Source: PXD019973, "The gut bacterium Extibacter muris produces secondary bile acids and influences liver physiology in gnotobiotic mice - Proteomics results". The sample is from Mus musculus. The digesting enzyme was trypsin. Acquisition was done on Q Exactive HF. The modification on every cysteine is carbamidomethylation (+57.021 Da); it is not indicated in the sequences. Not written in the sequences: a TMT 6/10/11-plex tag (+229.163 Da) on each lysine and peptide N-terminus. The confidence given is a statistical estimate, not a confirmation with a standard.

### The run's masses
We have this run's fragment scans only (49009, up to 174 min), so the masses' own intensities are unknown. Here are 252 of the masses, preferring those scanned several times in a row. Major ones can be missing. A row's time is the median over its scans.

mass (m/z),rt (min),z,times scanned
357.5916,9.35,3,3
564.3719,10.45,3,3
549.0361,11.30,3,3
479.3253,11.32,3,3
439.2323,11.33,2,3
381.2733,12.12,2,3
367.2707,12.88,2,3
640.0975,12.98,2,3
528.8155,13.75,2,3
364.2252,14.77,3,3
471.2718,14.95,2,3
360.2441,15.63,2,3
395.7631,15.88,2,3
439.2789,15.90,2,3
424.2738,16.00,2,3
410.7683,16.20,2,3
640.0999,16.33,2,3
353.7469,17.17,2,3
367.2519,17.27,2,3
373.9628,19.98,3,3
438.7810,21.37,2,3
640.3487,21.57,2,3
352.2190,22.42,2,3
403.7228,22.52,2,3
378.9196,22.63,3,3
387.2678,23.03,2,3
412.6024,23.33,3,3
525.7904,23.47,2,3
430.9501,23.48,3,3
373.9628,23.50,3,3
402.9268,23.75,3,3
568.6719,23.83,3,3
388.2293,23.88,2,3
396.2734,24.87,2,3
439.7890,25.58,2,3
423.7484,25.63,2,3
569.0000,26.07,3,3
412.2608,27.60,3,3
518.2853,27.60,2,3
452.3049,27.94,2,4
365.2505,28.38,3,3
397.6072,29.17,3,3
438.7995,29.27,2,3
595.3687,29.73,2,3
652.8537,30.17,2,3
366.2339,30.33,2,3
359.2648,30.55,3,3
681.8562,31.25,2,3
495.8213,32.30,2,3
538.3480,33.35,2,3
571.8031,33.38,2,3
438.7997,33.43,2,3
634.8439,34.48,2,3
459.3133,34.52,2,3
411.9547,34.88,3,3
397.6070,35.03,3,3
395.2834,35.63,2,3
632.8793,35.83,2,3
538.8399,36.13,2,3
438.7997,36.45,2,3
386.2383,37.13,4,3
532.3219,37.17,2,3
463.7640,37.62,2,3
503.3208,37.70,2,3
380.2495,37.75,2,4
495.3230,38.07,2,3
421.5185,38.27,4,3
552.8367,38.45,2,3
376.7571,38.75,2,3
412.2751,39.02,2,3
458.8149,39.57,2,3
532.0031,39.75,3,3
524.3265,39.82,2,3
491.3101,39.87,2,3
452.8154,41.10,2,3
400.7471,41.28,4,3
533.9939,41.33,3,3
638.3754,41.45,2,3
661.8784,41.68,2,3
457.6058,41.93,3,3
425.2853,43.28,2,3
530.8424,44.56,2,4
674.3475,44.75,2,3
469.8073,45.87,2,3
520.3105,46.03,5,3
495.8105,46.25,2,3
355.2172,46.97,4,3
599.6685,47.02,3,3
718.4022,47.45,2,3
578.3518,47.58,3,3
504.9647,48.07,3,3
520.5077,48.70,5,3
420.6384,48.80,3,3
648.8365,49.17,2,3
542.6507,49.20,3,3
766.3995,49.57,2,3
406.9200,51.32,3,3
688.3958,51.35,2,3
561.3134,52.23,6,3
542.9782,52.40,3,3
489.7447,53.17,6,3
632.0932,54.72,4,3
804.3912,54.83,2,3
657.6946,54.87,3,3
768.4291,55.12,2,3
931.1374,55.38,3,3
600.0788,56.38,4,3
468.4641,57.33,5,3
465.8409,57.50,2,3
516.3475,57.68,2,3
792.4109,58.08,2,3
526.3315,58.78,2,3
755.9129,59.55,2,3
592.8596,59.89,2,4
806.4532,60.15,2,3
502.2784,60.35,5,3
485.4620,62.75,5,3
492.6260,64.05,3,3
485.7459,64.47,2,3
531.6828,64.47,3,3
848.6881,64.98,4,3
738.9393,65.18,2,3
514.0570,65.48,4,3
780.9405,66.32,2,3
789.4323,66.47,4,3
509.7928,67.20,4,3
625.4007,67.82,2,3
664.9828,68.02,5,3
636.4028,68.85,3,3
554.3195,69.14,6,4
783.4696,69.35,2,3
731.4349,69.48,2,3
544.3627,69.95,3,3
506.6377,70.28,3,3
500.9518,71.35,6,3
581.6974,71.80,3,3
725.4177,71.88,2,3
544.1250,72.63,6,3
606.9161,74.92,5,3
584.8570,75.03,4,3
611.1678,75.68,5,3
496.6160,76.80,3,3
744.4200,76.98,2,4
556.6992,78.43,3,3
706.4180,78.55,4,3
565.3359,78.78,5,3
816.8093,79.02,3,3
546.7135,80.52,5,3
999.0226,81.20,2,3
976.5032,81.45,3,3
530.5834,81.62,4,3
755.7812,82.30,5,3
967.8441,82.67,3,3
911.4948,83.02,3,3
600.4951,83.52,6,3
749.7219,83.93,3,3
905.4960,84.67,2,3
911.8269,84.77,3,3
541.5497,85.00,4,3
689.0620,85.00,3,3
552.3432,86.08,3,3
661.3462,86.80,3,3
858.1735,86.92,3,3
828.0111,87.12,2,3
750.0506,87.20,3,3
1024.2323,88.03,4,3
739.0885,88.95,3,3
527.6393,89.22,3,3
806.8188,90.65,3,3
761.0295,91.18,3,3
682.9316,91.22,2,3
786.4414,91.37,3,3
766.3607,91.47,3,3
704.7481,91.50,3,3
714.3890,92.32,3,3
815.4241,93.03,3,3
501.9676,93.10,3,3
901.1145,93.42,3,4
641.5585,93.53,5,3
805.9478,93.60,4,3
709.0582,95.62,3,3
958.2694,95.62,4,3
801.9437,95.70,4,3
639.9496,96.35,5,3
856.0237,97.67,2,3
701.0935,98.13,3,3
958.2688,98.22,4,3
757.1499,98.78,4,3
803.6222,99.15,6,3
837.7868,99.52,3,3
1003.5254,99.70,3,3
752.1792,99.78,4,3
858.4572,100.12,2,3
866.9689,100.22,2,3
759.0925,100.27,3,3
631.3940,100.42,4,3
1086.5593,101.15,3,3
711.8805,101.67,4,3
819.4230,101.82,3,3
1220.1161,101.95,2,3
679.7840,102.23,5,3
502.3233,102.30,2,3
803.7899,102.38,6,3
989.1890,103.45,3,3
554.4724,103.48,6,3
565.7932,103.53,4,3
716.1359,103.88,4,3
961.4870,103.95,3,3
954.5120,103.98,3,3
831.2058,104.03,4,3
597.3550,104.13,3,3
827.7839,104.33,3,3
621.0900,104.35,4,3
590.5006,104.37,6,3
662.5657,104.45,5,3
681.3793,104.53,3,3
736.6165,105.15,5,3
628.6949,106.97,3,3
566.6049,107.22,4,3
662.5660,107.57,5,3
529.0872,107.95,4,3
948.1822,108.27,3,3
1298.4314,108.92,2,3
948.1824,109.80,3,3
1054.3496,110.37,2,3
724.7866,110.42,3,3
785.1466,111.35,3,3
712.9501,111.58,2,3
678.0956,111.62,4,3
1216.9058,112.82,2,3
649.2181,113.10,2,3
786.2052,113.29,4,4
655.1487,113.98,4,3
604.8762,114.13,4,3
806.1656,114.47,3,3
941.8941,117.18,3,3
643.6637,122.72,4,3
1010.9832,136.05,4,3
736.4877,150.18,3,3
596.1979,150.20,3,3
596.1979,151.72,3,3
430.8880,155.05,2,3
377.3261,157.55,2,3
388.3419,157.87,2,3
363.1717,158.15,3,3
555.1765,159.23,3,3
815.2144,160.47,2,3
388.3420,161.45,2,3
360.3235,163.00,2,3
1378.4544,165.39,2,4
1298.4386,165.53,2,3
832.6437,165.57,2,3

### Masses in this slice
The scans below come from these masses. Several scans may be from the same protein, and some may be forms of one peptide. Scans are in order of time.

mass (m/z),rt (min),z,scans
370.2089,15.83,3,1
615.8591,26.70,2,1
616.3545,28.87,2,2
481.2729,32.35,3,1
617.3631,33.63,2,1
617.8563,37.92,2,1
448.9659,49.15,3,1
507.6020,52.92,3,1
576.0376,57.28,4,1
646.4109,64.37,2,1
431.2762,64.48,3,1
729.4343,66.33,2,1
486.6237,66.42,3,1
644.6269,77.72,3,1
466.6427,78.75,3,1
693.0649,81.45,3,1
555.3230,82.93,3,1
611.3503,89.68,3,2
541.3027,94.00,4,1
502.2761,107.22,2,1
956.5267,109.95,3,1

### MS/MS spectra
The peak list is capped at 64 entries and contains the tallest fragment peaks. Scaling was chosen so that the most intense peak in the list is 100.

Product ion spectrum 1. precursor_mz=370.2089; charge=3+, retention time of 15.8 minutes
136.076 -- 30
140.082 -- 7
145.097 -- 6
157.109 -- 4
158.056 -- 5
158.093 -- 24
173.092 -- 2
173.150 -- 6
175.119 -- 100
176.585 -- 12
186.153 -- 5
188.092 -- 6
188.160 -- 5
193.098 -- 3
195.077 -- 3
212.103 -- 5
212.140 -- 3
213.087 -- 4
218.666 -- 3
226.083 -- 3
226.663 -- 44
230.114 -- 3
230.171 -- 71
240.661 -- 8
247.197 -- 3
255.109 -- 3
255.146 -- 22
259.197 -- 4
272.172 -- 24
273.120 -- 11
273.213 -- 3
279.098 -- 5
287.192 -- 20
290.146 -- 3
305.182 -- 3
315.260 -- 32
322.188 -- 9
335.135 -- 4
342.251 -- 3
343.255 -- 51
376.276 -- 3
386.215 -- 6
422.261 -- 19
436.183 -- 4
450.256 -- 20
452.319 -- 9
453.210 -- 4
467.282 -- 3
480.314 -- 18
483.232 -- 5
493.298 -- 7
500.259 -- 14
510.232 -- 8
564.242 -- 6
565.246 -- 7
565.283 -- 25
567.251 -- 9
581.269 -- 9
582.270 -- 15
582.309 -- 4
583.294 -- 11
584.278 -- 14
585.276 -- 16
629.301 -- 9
Rank 1: LHENNPR
P(correct): 90%
Source protein: Protein S100-A9 (S100a9, P31725)
Ion assignments:
y1-H2O	157.11
y1-NH3	158.09
y1	175.12
int(NP)	212.10
cleaved tag	230.17
b2++	240.66
y2-NH3	255.15
y2	272.17
b3++	305.18
a1	315.26
b1	343.26
y3	386.22
a2	452.32
b2	480.31
y4-NH3	483.23
y4	500.26
y5	629.30

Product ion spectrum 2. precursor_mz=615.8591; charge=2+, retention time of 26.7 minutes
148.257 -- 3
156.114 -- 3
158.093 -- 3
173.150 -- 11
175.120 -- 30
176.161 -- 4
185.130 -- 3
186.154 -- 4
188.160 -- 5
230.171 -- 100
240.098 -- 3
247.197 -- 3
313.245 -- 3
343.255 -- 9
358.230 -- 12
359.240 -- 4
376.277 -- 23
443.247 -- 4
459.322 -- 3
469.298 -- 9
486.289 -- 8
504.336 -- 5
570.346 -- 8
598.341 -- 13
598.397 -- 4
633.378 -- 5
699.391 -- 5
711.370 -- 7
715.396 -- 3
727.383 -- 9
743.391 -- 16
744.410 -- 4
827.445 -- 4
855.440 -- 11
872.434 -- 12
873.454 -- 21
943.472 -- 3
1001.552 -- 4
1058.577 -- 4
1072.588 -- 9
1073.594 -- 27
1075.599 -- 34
Rank 1: unassigned

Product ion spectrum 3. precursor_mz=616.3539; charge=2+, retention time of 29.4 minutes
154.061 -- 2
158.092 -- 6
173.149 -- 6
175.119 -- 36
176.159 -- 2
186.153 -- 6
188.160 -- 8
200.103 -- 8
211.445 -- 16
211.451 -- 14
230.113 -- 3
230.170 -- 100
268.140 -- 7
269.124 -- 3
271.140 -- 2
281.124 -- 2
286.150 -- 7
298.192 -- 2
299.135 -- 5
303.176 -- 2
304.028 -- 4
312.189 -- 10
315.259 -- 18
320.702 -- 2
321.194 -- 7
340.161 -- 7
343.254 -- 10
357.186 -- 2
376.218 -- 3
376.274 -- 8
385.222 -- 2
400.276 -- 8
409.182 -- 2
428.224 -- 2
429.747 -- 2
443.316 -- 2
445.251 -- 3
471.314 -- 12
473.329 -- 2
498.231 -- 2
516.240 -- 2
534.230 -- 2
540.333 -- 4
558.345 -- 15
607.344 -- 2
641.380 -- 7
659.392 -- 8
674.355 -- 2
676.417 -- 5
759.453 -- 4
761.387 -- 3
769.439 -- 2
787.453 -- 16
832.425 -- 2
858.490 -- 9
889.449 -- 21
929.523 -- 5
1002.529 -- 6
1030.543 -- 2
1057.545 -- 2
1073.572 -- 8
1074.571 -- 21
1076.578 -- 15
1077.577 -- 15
Rank 1: IGASTQAAQR
P(correct): 99%
Source protein: Carboxylesterase 1D (Ces1d, Q8VCT4)
Ion assignments:
y1-NH3	158.09
y1	175.12
cleaved tag	230.17
int(QAA)	271.14
y2-NH3	286.15
y2	303.18
a1	315.26
b1	343.25
y3-NH3	357.19
b2	400.28
y4-NH3	428.22
a3	443.32
y4	445.25
b3	471.31
b4-H2O	540.33
b4	558.35
precursor-H2O++	607.34
b5-H2O	641.38
b5	659.39
y6	674.36
a6	759.45
y7	761.39
b6-H2O	769.44
b6	787.45
y8	832.43
b7	858.49
y9	889.45
b8	929.52

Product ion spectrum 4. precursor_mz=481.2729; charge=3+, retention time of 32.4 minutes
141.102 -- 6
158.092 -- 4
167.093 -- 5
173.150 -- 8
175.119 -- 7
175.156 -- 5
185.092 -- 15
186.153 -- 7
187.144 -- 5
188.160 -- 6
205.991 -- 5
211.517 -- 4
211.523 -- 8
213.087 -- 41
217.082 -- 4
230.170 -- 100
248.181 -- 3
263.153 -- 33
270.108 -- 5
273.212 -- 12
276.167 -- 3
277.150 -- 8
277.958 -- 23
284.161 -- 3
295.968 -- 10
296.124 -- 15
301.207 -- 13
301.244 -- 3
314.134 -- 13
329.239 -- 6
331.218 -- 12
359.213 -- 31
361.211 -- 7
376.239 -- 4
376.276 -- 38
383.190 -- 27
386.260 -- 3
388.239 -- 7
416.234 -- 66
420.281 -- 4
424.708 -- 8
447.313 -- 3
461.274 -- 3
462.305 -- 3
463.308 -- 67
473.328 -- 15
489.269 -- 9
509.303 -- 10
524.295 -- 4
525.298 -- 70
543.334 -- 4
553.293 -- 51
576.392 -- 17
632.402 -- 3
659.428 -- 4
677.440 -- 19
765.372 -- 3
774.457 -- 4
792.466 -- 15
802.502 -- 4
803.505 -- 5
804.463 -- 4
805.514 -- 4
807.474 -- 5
Rank 1: EGHPDTLSK
P(correct): 99%
Source protein: Protein S100-A9 (S100a9, P31725)
Ion assignments:
int(PD-CO)	185.09
int(PD)	213.09
int(DT)	217.08
cleaved tag	230.17
b3++	277.15
int(PDT-H2O)	296.12
int(PDT)	314.13
a1	331.22
b1	359.21
y1	376.28
b5++	383.19
a2	388.24
b2	416.23
b6-H2O++	424.71
y2	463.31
a3	525.30
b3	553.29
y3	576.39
y4-H2O	659.43
y4	677.44
b5	765.37
y5-H2O	774.46
y5	792.47

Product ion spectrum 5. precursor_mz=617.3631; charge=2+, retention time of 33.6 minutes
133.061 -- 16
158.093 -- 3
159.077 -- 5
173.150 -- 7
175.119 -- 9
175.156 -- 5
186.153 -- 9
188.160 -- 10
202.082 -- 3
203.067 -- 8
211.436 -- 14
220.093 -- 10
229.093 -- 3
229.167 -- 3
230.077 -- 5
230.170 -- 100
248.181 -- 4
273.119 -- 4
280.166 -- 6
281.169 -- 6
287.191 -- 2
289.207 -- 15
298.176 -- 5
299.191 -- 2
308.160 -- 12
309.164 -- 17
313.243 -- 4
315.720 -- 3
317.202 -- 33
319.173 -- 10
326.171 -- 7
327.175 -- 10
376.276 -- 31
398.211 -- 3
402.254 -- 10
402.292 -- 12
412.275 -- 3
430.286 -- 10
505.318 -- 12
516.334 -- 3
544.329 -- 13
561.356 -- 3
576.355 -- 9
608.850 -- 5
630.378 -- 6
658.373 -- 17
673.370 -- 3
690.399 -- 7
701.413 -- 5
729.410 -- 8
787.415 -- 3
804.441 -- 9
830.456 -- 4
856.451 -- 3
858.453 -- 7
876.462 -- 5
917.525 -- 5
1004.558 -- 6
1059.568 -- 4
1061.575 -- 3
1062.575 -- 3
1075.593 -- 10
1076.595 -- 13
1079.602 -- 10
Rank 1: SINNAEK
P(correct): 99%
Source protein: Small ribosomal subunit protein uS8 (Rps15a, P62245)
Ion assignments:
cleaved tag	230.17
a1	289.21
b1	317.20
y1	376.28
a2	402.29
b2-H2O	412.28
b2	430.29
y2	505.32
a3	516.33
b3	544.33
y3	576.36
precursor-NH3++	608.85
a4	630.38
b4	658.37
y4-NH3	673.37
y4	690.40
a5	701.41
b5	729.41
y5-NH3	787.42
y5	804.44
a6	830.46
b6	858.45
y6	917.53

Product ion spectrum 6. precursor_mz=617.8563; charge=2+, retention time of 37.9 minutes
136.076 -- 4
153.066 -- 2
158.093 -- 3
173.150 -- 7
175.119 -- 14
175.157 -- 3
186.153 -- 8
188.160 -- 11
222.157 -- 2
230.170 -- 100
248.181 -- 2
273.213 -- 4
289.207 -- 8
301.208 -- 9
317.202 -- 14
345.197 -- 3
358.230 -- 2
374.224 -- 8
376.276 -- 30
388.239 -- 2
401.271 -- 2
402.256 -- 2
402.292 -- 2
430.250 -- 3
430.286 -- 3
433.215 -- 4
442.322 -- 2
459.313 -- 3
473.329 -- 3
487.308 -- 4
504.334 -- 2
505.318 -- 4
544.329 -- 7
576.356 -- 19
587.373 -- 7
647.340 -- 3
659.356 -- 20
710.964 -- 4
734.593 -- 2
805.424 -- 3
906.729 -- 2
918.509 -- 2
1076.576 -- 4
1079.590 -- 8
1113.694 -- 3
Relative to scan 5, the neutral mass is about 0.99 Da heavier. The peaks in common include scan 5's b1, b2, b3, y1, y2 and y3. Shifted by that mass: that scan's b4 to 659.36, y5 to 805.42, y6 to 918.51.
Rank 1: SINN(+0.98)AEK
P(correct): 99%
Source protein: Small ribosomal subunit protein uS8 (Rps15a, P62245)
Ion assignments:
cleaved tag	230.17
a1	289.21
b1	317.20
y1	376.28
a2	402.29
b2	430.29
y2-H2O	487.31
y2	505.32
b3	544.33
y3	576.36
b4	659.36
y5	805.42
y6	918.51

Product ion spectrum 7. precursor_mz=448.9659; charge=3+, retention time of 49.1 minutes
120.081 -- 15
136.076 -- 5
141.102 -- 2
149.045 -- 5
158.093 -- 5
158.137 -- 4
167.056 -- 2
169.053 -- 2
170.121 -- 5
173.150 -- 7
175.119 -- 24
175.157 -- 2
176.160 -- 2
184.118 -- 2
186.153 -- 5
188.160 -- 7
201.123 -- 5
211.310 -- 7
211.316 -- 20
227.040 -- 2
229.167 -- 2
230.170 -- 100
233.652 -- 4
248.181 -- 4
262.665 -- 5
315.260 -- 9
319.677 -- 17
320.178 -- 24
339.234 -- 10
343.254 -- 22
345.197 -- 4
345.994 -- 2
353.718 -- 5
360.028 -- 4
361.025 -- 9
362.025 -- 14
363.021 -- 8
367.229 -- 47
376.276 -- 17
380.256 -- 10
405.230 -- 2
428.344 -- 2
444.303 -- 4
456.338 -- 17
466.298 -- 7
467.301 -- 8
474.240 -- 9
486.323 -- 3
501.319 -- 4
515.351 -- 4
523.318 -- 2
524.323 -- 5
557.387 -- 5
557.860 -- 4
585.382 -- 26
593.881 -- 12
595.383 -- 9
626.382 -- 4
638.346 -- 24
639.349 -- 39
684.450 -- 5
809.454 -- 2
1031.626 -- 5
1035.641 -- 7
Rank 1: LLEVQKR selected as M+1
P(correct): 95%
Source protein: Argininosuccinate lyase (Asl, Q91YI0)
Ion assignments:
y1-NH3	158.09
y1	175.12
cleaved tag	230.17
a1	315.26
b1	343.25
y4++	380.26
a2	428.34
b2	456.34
y6++	501.32
y2-NH3	515.35
a3	557.39
b3	585.38
b4	684.45

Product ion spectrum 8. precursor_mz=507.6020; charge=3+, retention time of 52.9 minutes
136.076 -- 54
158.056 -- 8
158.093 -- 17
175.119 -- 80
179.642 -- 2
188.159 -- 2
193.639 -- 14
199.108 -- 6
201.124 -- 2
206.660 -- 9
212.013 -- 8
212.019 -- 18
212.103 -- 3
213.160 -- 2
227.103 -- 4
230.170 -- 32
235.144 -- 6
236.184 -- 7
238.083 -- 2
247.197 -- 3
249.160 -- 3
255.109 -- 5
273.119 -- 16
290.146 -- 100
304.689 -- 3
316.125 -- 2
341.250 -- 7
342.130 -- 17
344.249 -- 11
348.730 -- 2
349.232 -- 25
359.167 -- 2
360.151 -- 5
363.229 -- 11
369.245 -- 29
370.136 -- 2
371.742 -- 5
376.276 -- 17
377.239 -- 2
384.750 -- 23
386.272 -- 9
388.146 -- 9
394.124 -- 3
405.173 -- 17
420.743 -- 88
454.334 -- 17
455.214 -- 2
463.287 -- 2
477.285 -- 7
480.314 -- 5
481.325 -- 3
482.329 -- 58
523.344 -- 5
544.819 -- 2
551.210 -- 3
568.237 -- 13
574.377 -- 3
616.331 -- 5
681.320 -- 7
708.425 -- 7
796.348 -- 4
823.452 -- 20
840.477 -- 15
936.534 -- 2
Rank 1: RLPEDLYN(+0.98)DR
P(correct): 99%
Source protein: Cytochrome b-c1 complex subunit 7 (Uqcrb, Q9D855)
Ion assignments:
imm(Y)	136.08
y1-NH3	158.09
y1	175.12
b1++	193.64
int(PE-CO)	199.11
int(PE)	227.10
cleaved tag	230.17
y2-NH3	273.12
y2	290.15
int(PED)	342.13
b4++	363.23
b1	386.27
y3-NH3	388.15
int(YN(+0.98)D)	394.12
y3	405.17
b5++	420.74
int(LPED)	455.21
b6++	477.29
b2-NH3	482.33
y4-NH3	551.21
y4	568.24
b8++	616.33
y5	681.32
b4-NH3	708.43
y6	796.35
b5-NH3	823.45
b5	840.48
b6-NH3	936.53

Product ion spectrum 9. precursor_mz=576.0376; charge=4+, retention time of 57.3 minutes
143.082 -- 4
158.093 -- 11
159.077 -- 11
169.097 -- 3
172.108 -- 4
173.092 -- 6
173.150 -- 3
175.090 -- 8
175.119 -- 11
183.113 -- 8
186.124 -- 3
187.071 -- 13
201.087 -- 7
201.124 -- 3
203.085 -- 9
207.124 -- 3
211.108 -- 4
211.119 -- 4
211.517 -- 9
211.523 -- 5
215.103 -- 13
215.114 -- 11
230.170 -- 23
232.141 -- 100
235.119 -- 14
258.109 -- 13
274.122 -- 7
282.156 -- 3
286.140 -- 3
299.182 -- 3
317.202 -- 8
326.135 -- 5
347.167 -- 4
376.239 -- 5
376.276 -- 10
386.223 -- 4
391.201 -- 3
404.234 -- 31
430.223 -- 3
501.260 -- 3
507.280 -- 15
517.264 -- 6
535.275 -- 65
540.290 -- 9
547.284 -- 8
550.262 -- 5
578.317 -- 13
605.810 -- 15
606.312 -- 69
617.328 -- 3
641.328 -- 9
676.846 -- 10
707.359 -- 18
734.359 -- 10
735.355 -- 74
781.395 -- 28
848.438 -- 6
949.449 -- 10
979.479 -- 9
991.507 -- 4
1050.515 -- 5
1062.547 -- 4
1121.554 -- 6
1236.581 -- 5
Rank 1: SSMAEVDAAMAARPHSIDGR
P(correct): 99%
Source protein: Heterogeneous nuclear ribonucleoproteins A2/B1 (Hnrnpa2b1, O88569)
Ion assignments:
int(AA)	143.08
y1-NH3	158.09
int(DA-CO)	159.08
int(AE-CO)	173.09
int(MA-CO)	175.09
y1	175.12
int(SI-H2O)	183.11
int(DA)	187.07
int(AE)	201.09
int(SI)	201.12
int(MA)	203.09
int(PH-CO)	207.12
int(VD)	215.10
y2-NH3	215.11
cleaved tag	230.17
y2	232.14
int(PH)	235.12
int(DAA)	258.11
int(AAM)	274.12
int(VDA)	286.14
int(AAR)	299.18
b1	317.20
y3	347.17
a2	376.24
b2-H2O	386.22
y7++	391.20
b2	404.23
int(MAAR)	430.22
a3	507.28
b3-H2O	517.26
b3	535.28
y10++	540.29
y5	547.28
int(PHSID)	550.26
a4	578.32
y11++	605.81
b4	606.31
y12++	641.33
y13++	676.85
a5	707.36
y14++	734.36
b5	735.36
y7	781.40
b7	949.45
y9-NH3	991.51
y10-NH3	1062.55

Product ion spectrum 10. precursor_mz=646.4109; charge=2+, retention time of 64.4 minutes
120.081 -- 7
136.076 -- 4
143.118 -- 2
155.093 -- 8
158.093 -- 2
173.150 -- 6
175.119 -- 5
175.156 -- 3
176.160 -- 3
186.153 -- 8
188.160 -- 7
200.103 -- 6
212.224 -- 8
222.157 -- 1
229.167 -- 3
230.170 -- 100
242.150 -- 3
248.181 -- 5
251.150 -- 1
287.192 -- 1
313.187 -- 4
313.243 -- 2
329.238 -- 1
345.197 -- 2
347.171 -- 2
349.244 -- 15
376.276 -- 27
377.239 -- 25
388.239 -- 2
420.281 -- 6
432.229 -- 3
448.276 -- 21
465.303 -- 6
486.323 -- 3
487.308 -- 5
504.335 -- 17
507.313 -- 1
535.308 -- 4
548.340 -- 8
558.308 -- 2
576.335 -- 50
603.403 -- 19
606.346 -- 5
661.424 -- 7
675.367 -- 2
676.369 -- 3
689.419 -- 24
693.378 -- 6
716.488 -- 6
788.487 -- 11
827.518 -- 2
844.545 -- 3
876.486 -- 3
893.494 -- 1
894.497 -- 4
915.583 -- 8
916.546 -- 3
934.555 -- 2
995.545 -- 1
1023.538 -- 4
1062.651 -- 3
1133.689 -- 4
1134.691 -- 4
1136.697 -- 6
Rank 1: FAQIVQK
P(correct): 99%
Source protein: Mitochondrial import inner membrane translocase subunit Tim8 B (Timm8b, P62077)
Ion assignments:
imm(F)	120.08
int(AQ)	200.10
cleaved tag	230.17
int(QI)	242.15
int(AQI)	313.19
a1	349.24
y1	376.28
b1	377.24
a2	420.28
b2	448.28
y2-H2O	486.32
y2-NH3	487.31
y2	504.34
a3	548.34
b3	576.34
y3	603.40
a4	661.42
b4	689.42
y4	716.49
b5	788.49
y5-NH3	827.52
y5	844.55
y6	915.58
b6	916.55

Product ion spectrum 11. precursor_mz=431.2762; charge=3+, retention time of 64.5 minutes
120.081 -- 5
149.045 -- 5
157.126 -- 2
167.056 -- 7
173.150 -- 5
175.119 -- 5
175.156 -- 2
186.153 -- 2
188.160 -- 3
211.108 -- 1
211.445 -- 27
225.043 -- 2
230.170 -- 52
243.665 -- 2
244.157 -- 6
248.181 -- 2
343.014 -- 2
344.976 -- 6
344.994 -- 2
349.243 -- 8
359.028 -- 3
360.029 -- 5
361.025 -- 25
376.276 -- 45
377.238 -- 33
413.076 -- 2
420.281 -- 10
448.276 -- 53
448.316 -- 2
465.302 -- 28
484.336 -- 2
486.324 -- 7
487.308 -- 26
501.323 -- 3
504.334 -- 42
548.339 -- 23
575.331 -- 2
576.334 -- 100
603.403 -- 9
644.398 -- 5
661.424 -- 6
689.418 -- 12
Same neutral mass as scan 10, in a different charge state and at about the same time. Shared peaks include that scan's b1, b2, b3, b4, y1, y2 and y3.
Rank 1: FAQIVQK
P(correct): 99%
Source protein: Mitochondrial import inner membrane translocase subunit Tim8 B (Timm8b, P62077)
Ion assignments:
imm(F)	120.08
cleaved tag	230.17
y2-NH3++	244.16
a1	349.24
y1	376.28
b1	377.24
a2	420.28
b2	448.28
y2-H2O	486.32
y2-NH3	487.31
y2	504.33
a3	548.34
b3	576.33
y3	603.40
a4	661.42
b4	689.42

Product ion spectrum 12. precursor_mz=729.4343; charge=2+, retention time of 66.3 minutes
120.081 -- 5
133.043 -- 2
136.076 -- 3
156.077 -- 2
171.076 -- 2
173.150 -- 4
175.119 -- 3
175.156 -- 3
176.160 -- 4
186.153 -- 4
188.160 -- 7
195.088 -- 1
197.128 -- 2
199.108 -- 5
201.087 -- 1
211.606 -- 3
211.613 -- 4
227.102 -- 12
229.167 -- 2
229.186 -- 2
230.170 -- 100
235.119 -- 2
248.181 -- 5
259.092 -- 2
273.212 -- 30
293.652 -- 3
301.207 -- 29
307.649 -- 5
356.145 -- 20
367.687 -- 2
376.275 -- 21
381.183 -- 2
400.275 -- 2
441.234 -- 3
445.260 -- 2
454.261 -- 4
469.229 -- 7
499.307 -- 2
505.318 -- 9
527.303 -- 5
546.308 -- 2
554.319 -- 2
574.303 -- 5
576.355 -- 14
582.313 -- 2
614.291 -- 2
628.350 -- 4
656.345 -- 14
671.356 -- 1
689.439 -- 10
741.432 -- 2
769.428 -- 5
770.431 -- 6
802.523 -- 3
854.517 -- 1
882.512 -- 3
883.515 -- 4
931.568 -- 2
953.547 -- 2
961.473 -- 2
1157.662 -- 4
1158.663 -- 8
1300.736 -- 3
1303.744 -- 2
Rank 1: APEEILAEK
P(correct): 99%
Source protein: Carboxylesterase 1D (Ces1d, Q8VCT4) (or a close relative)
Ion assignments:
cleaved tag	230.17
a1	273.21
b1	301.21
int(PEE)	356.15
y1	376.28
int(PEEI)	469.23
a3	499.31
y2	505.32
b3	527.30
y3	576.36
int(PEEIL)	582.31
a4	628.35
b4	656.35
y4	689.44
a5	741.43
b5	769.43
y5	802.52
a6	854.52
b6	882.51
y6	931.57
b7	953.55
y8	1157.66

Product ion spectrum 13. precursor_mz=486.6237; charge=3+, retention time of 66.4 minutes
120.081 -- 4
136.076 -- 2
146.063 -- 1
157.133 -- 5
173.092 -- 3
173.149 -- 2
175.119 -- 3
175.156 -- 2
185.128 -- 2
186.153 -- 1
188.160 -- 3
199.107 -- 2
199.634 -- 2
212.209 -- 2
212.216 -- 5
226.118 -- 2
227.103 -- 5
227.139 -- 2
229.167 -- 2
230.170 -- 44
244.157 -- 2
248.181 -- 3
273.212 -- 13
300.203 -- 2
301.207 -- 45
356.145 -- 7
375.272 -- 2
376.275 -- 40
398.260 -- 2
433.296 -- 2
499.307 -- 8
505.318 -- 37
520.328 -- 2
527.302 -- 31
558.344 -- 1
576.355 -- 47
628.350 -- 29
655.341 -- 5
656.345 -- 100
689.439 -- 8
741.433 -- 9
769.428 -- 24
The same neutral mass as scan 12, at another charge and at about the same time. Recurring here: scan 12's b1, b3, b4, b5, y1, y2, y3 and y4.
Rank 1: APEEILAEK
P(correct): 99%
Source protein: Carboxylesterase 1D (Ces1d, Q8VCT4) (or a close relative)
Ion assignments:
int(LA-CO)	157.13
int(LA)	185.13
int(PE-CO)	199.11
int(PE)	227.10
cleaved tag	230.17
y2-H2O++	244.16
a1	273.21
b1	301.21
int(PEE)	356.15
y1	376.28
b2	398.26
a3	499.31
y2	505.32
b3	527.30
y3-H2O	558.34
y3	576.36
a4	628.35
b4	656.35
y4	689.44
a5	741.43
b5	769.43

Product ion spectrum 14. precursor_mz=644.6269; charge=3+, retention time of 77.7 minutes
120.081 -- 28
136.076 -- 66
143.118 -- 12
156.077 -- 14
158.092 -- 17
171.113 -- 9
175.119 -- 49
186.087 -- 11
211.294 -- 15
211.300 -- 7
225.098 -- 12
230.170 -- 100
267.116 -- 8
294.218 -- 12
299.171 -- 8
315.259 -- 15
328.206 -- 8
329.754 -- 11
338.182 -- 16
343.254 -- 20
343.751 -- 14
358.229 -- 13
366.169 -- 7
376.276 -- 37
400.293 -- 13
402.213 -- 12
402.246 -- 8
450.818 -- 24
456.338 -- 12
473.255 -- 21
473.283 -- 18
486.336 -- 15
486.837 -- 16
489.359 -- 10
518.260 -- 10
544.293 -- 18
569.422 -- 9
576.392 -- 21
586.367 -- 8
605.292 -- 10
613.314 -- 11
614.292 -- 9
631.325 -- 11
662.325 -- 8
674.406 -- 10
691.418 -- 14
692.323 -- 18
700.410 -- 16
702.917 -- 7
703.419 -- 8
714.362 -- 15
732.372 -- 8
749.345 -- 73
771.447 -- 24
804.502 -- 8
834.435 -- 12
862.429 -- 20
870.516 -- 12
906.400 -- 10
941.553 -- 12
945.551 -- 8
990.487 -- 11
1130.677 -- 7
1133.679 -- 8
Rank 1: DAGASTYMYEFEYR
P(correct): 99%
Source protein: Carboxylesterase 1D (Ces1d, Q8VCT4)
Ion assignments:
imm(F)	120.08
imm(Y)	136.08
y1-NH3	158.09
y1	175.12
cleaved tag	230.17
y2	338.18
b3	473.26
b4	544.29
b5-H2O	613.31
y4	614.29
b5	631.33
b6-H2O	714.36
b6	732.37
y6	906.40

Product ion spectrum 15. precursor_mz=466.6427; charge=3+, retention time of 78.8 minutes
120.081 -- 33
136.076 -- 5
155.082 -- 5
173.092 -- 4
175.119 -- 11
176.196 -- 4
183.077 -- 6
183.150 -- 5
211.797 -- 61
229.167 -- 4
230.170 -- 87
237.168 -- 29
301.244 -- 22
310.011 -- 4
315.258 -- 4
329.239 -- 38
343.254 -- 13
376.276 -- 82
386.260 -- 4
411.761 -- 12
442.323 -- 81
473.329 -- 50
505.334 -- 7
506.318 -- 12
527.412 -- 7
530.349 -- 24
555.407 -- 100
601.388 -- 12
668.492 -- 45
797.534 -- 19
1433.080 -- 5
Rank 1: VLLLEAGPK
P(correct): 99%
Source protein: Choline dehydrogenase, mitochondrial (Chdh, Q8BJ64)
Ion assignments:
int(GP)	155.08
cleaved tag	230.17
y2++	237.17
a1	301.24
b1	329.24
y1	376.28
b2	442.32
y2	473.33
a3	527.41
y3	530.35
b3	555.41
y4	601.39
b4	668.49
b5	797.53

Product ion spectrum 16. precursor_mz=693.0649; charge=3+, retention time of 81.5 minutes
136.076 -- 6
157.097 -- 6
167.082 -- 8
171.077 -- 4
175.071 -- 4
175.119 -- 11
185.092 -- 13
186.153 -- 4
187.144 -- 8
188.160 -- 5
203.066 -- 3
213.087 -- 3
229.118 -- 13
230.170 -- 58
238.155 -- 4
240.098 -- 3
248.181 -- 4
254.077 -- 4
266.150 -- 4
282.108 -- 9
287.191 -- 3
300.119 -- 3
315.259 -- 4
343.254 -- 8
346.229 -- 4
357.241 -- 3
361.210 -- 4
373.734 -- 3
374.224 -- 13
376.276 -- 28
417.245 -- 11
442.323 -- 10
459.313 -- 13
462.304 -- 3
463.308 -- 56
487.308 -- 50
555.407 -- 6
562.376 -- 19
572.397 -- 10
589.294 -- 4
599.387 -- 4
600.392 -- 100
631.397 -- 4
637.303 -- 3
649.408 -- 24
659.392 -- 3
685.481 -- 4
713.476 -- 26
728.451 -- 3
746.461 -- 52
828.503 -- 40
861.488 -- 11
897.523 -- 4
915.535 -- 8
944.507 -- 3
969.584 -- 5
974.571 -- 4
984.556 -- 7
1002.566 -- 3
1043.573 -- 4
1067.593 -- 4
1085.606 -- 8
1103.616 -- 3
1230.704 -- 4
Rank 1: GSLLIDSSTIDPSVSK
P(correct): 99%
Source protein: 3-hydroxyisobutyrate dehydrogenase, mitochondrial (Hibadh, Q99L13)
Ion assignments:
int(PS-CO)	157.10
int(PS-H2O)	167.08
int(SS)	175.07
int(PS)	185.09
int(DS)	203.07
int(DP)	213.09
int(ID)	229.12
cleaved tag	230.17
int(DPS-H2O)	282.11
b1	287.19
int(DPS)	300.12
a2	346.23
y5++	373.73
b2	374.22
y1	376.28
a3	459.31
y2	463.31
b3	487.31
y3	562.38
a4	572.40
b4	600.39
y4-H2O	631.40
y4	649.41
a5	685.48
b5	713.48
y5-H2O	728.45
y5	746.46
b6	828.50
y6	861.49
b7-H2O	897.52
b7	915.54
y7	974.57
b8-H2O	984.56
b8	1002.57
b9-H2O	1085.61
b9	1103.62

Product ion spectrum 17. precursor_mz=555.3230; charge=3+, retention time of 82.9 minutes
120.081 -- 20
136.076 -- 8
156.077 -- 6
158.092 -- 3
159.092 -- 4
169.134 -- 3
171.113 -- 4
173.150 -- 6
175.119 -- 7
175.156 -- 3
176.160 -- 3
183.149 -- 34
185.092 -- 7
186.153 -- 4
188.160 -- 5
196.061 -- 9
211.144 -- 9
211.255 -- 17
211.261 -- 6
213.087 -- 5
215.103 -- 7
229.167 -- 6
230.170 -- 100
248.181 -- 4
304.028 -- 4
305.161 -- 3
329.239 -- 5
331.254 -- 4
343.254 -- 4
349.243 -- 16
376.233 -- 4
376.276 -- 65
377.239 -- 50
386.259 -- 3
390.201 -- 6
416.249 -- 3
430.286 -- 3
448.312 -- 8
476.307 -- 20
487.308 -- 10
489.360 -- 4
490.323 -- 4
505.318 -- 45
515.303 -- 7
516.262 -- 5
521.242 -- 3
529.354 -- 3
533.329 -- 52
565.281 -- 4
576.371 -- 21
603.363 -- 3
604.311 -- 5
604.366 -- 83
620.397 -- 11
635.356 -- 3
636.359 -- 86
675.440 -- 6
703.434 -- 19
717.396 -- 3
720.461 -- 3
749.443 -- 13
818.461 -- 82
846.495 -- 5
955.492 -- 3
Rank 1: FVGAVDPIMEK
P(correct): 99%
Source protein: Argininosuccinate lyase (Asl, Q91YI0)
Ion assignments:
imm(F)	120.08
int(AV)	171.11
int(PI-CO)	183.15
int(DP-CO)	185.09
int(PI)	211.14
int(DP)	213.09
int(VD)	215.10
cleaved tag	230.17
a1	349.24
y1	376.28
b1	377.24
a2	448.31
b2	476.31
y2-H2O	487.31
y2	505.32
b3	533.33
a4	576.37
b4	604.37
y10-H2O++	635.36
y3	636.36
a5	675.44
b5	703.43
y4	749.44
b6	818.46
y5	846.50

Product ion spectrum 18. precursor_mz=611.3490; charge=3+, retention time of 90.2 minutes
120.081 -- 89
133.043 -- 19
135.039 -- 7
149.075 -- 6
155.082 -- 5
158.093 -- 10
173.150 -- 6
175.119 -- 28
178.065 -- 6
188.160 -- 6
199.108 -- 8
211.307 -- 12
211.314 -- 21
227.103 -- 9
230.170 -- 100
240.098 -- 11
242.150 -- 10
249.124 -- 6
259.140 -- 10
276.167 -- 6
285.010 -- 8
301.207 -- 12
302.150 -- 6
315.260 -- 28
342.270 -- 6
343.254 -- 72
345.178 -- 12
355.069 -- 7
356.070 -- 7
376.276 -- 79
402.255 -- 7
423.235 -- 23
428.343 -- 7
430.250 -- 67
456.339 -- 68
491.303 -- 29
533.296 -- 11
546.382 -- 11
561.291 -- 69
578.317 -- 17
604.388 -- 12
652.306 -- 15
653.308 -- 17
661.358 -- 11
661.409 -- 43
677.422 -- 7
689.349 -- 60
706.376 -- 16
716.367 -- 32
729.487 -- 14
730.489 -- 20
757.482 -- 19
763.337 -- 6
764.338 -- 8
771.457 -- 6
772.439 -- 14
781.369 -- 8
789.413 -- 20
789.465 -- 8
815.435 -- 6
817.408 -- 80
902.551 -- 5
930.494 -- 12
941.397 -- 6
Rank 1: AEMQQILQGLDK
P(correct): 99%
Source protein: Argininosuccinate lyase (Asl, Q91YI0)
Ion assignments:
cleaved tag	230.17
b1	301.21
y1	376.28
a2	402.26
b2	430.25
y2	491.30
a3	533.30
b3	561.29
y3	604.39
a4	661.36
y4	661.41
b4	689.35
y5-H2O	771.46
y5-NH3	772.44
a5	789.41
y5	789.47
b5	817.41
y6	902.55
b6	930.49

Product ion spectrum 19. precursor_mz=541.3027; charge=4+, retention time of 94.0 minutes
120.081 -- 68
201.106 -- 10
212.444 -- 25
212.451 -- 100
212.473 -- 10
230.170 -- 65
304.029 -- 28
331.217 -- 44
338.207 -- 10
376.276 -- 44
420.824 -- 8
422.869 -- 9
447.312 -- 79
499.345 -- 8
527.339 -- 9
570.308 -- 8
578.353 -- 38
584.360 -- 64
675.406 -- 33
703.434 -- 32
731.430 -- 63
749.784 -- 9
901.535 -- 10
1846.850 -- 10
Rank 1: TPVGFIGLGNMGNPMAK
P(correct): 99%
Source protein: 3-hydroxyisobutyrate dehydrogenase, mitochondrial (Hibadh, Q99L13)
Ion assignments:
imm(F)	120.08
cleaved tag	230.17
b1	331.22
y4++	338.21
y1	376.28
y2	447.31
a3	499.35
b3	527.34
y3	578.35
b4	584.36
y4	675.41
a5	703.43
b5	731.43
b7	901.54

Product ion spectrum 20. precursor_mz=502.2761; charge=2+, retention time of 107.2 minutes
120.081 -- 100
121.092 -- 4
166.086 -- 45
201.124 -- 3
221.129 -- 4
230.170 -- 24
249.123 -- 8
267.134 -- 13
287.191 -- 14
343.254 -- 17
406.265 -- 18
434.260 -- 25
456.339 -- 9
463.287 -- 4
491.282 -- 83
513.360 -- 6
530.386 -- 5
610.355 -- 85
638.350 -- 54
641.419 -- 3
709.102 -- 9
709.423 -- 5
Rank 1: GFGFVTF
P(correct): 99%
Source protein: Heterogeneous nuclear ribonucleoproteins A2/B1 (Hnrnpa2b1, O88569) (or a close relative)
Ion assignments:
imm(F)	120.08
y1	166.09
int(VT)	201.12
cleaved tag	230.17
y2-H2O	249.12
y2	267.13
b1	287.19
a2	406.27
b2	434.26
a3	463.29
b3	491.28
a4	610.36
b4	638.35

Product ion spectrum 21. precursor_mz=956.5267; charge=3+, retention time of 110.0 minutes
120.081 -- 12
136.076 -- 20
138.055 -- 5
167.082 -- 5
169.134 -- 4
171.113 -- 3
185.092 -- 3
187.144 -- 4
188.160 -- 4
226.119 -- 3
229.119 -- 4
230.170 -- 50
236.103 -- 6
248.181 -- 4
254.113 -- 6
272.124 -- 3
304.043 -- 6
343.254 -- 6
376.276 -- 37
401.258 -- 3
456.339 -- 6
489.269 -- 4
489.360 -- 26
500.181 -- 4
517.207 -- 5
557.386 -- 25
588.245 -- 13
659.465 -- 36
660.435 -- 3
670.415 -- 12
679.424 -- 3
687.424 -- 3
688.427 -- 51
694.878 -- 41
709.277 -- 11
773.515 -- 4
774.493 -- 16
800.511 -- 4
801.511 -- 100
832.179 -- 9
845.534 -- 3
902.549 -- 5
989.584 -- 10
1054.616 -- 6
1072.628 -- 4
Rank 1: IITMLPSSMNAVEVYSGAN(+0.98)GILK
P(correct): 99%
Source protein: 3-hydroxyisobutyrate dehydrogenase, mitochondrial (Hibadh, Q99L13)
Ion assignments:
imm(Y)	136.08
int(PS-H2O)	167.08
int(AV)	171.11
int(PS)	185.09
int(VE)	229.12
cleaved tag	230.17
int(PSS-H2O)	254.11
int(PSS)	272.12
b1	343.25
y1	376.28
b2	456.34
y2	489.36
int(PSSMN)	517.21
b3	557.39
int(PSSMNA)	588.25
y4	659.47
a4	660.44
b4-H2O	670.42
b4	688.43
a5	773.52
y5	774.49
b5	801.51
y6	845.53
y7	902.55
y8	989.58
b8-H2O	1054.62
b8	1072.63

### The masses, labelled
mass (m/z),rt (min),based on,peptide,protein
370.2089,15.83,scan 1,LHENNPR,S100a9
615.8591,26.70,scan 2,unknown,-
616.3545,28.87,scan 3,IGASTQAAQR,Ces1d
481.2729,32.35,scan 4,EGHPDTLSK,S100a9
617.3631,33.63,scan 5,SINNAEK,Rps15a
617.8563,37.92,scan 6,SINN(+0.98)AEK,Rps15a
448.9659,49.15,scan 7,LLEVQKR selected as M+1,Asl
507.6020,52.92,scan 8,RLPEDLYN(+0.98)DR,Uqcrb
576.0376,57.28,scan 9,SSMAEVDAAMAARPHSIDGR,Hnrnpa2b1
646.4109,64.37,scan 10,FAQIVQK,Timm8b
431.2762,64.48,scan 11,FAQIVQK,Timm8b
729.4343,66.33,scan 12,APEEILAEK,Ces1d (or a close relative)
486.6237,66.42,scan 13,APEEILAEK,Ces1d (or a close relative)
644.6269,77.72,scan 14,DAGASTYMYEFEYR,Ces1d
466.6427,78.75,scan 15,VLLLEAGPK,Chdh
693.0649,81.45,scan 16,GSLLIDSSTIDPSVSK,Hibadh
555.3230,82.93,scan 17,FVGAVDPIMEK,Asl
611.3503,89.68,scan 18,AEMQQILQGLDK,Asl
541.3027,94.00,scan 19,TPVGFIGLGNMGNPMAK,Hibadh
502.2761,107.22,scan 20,GFGFVTF,Hnrnpa2b1 (or a close relative)
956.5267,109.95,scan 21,IITMLPSSMNAVEVYSGAN(+0.98)GILK,Hibadh

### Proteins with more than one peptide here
- Scans 1 and 4: 2 peptides of Protein S100-A9 (S100a9, P31725). These scans cover residues 27-35 and 95-101 of its 113 residues.
- Scans 3, 12, 13 and 14: 3 peptides of Carboxylesterase 1D (Ces1d, Q8VCT4). These scans cover residues 330-338, 437-450 and 527-536 of its 565 residues. 1 of the peptides could also come from a close relative.
- Scans 7, 17 and 18: 3 peptides of Argininosuccinate lyase (Asl, Q91YI0). These scans cover residues 13-23, 58-69 and 187-193 of its 464 residues.
- Scans 9 and 20: 2 peptides of Heterogeneous nuclear ribonucleoproteins A2/B1 (Hnrnpa2b1, O88569). These scans cover residues 63-89 of its 353 residues. 1 of the peptides could also come from a close relative.
- Scans 16, 19 and 21: 3 peptides of 3-hydroxyisobutyrate dehydrogenase, mitochondrial (Hibadh, Q99L13). These scans cover residues 39-55, 98-120 and 125-140 of its 335 residues.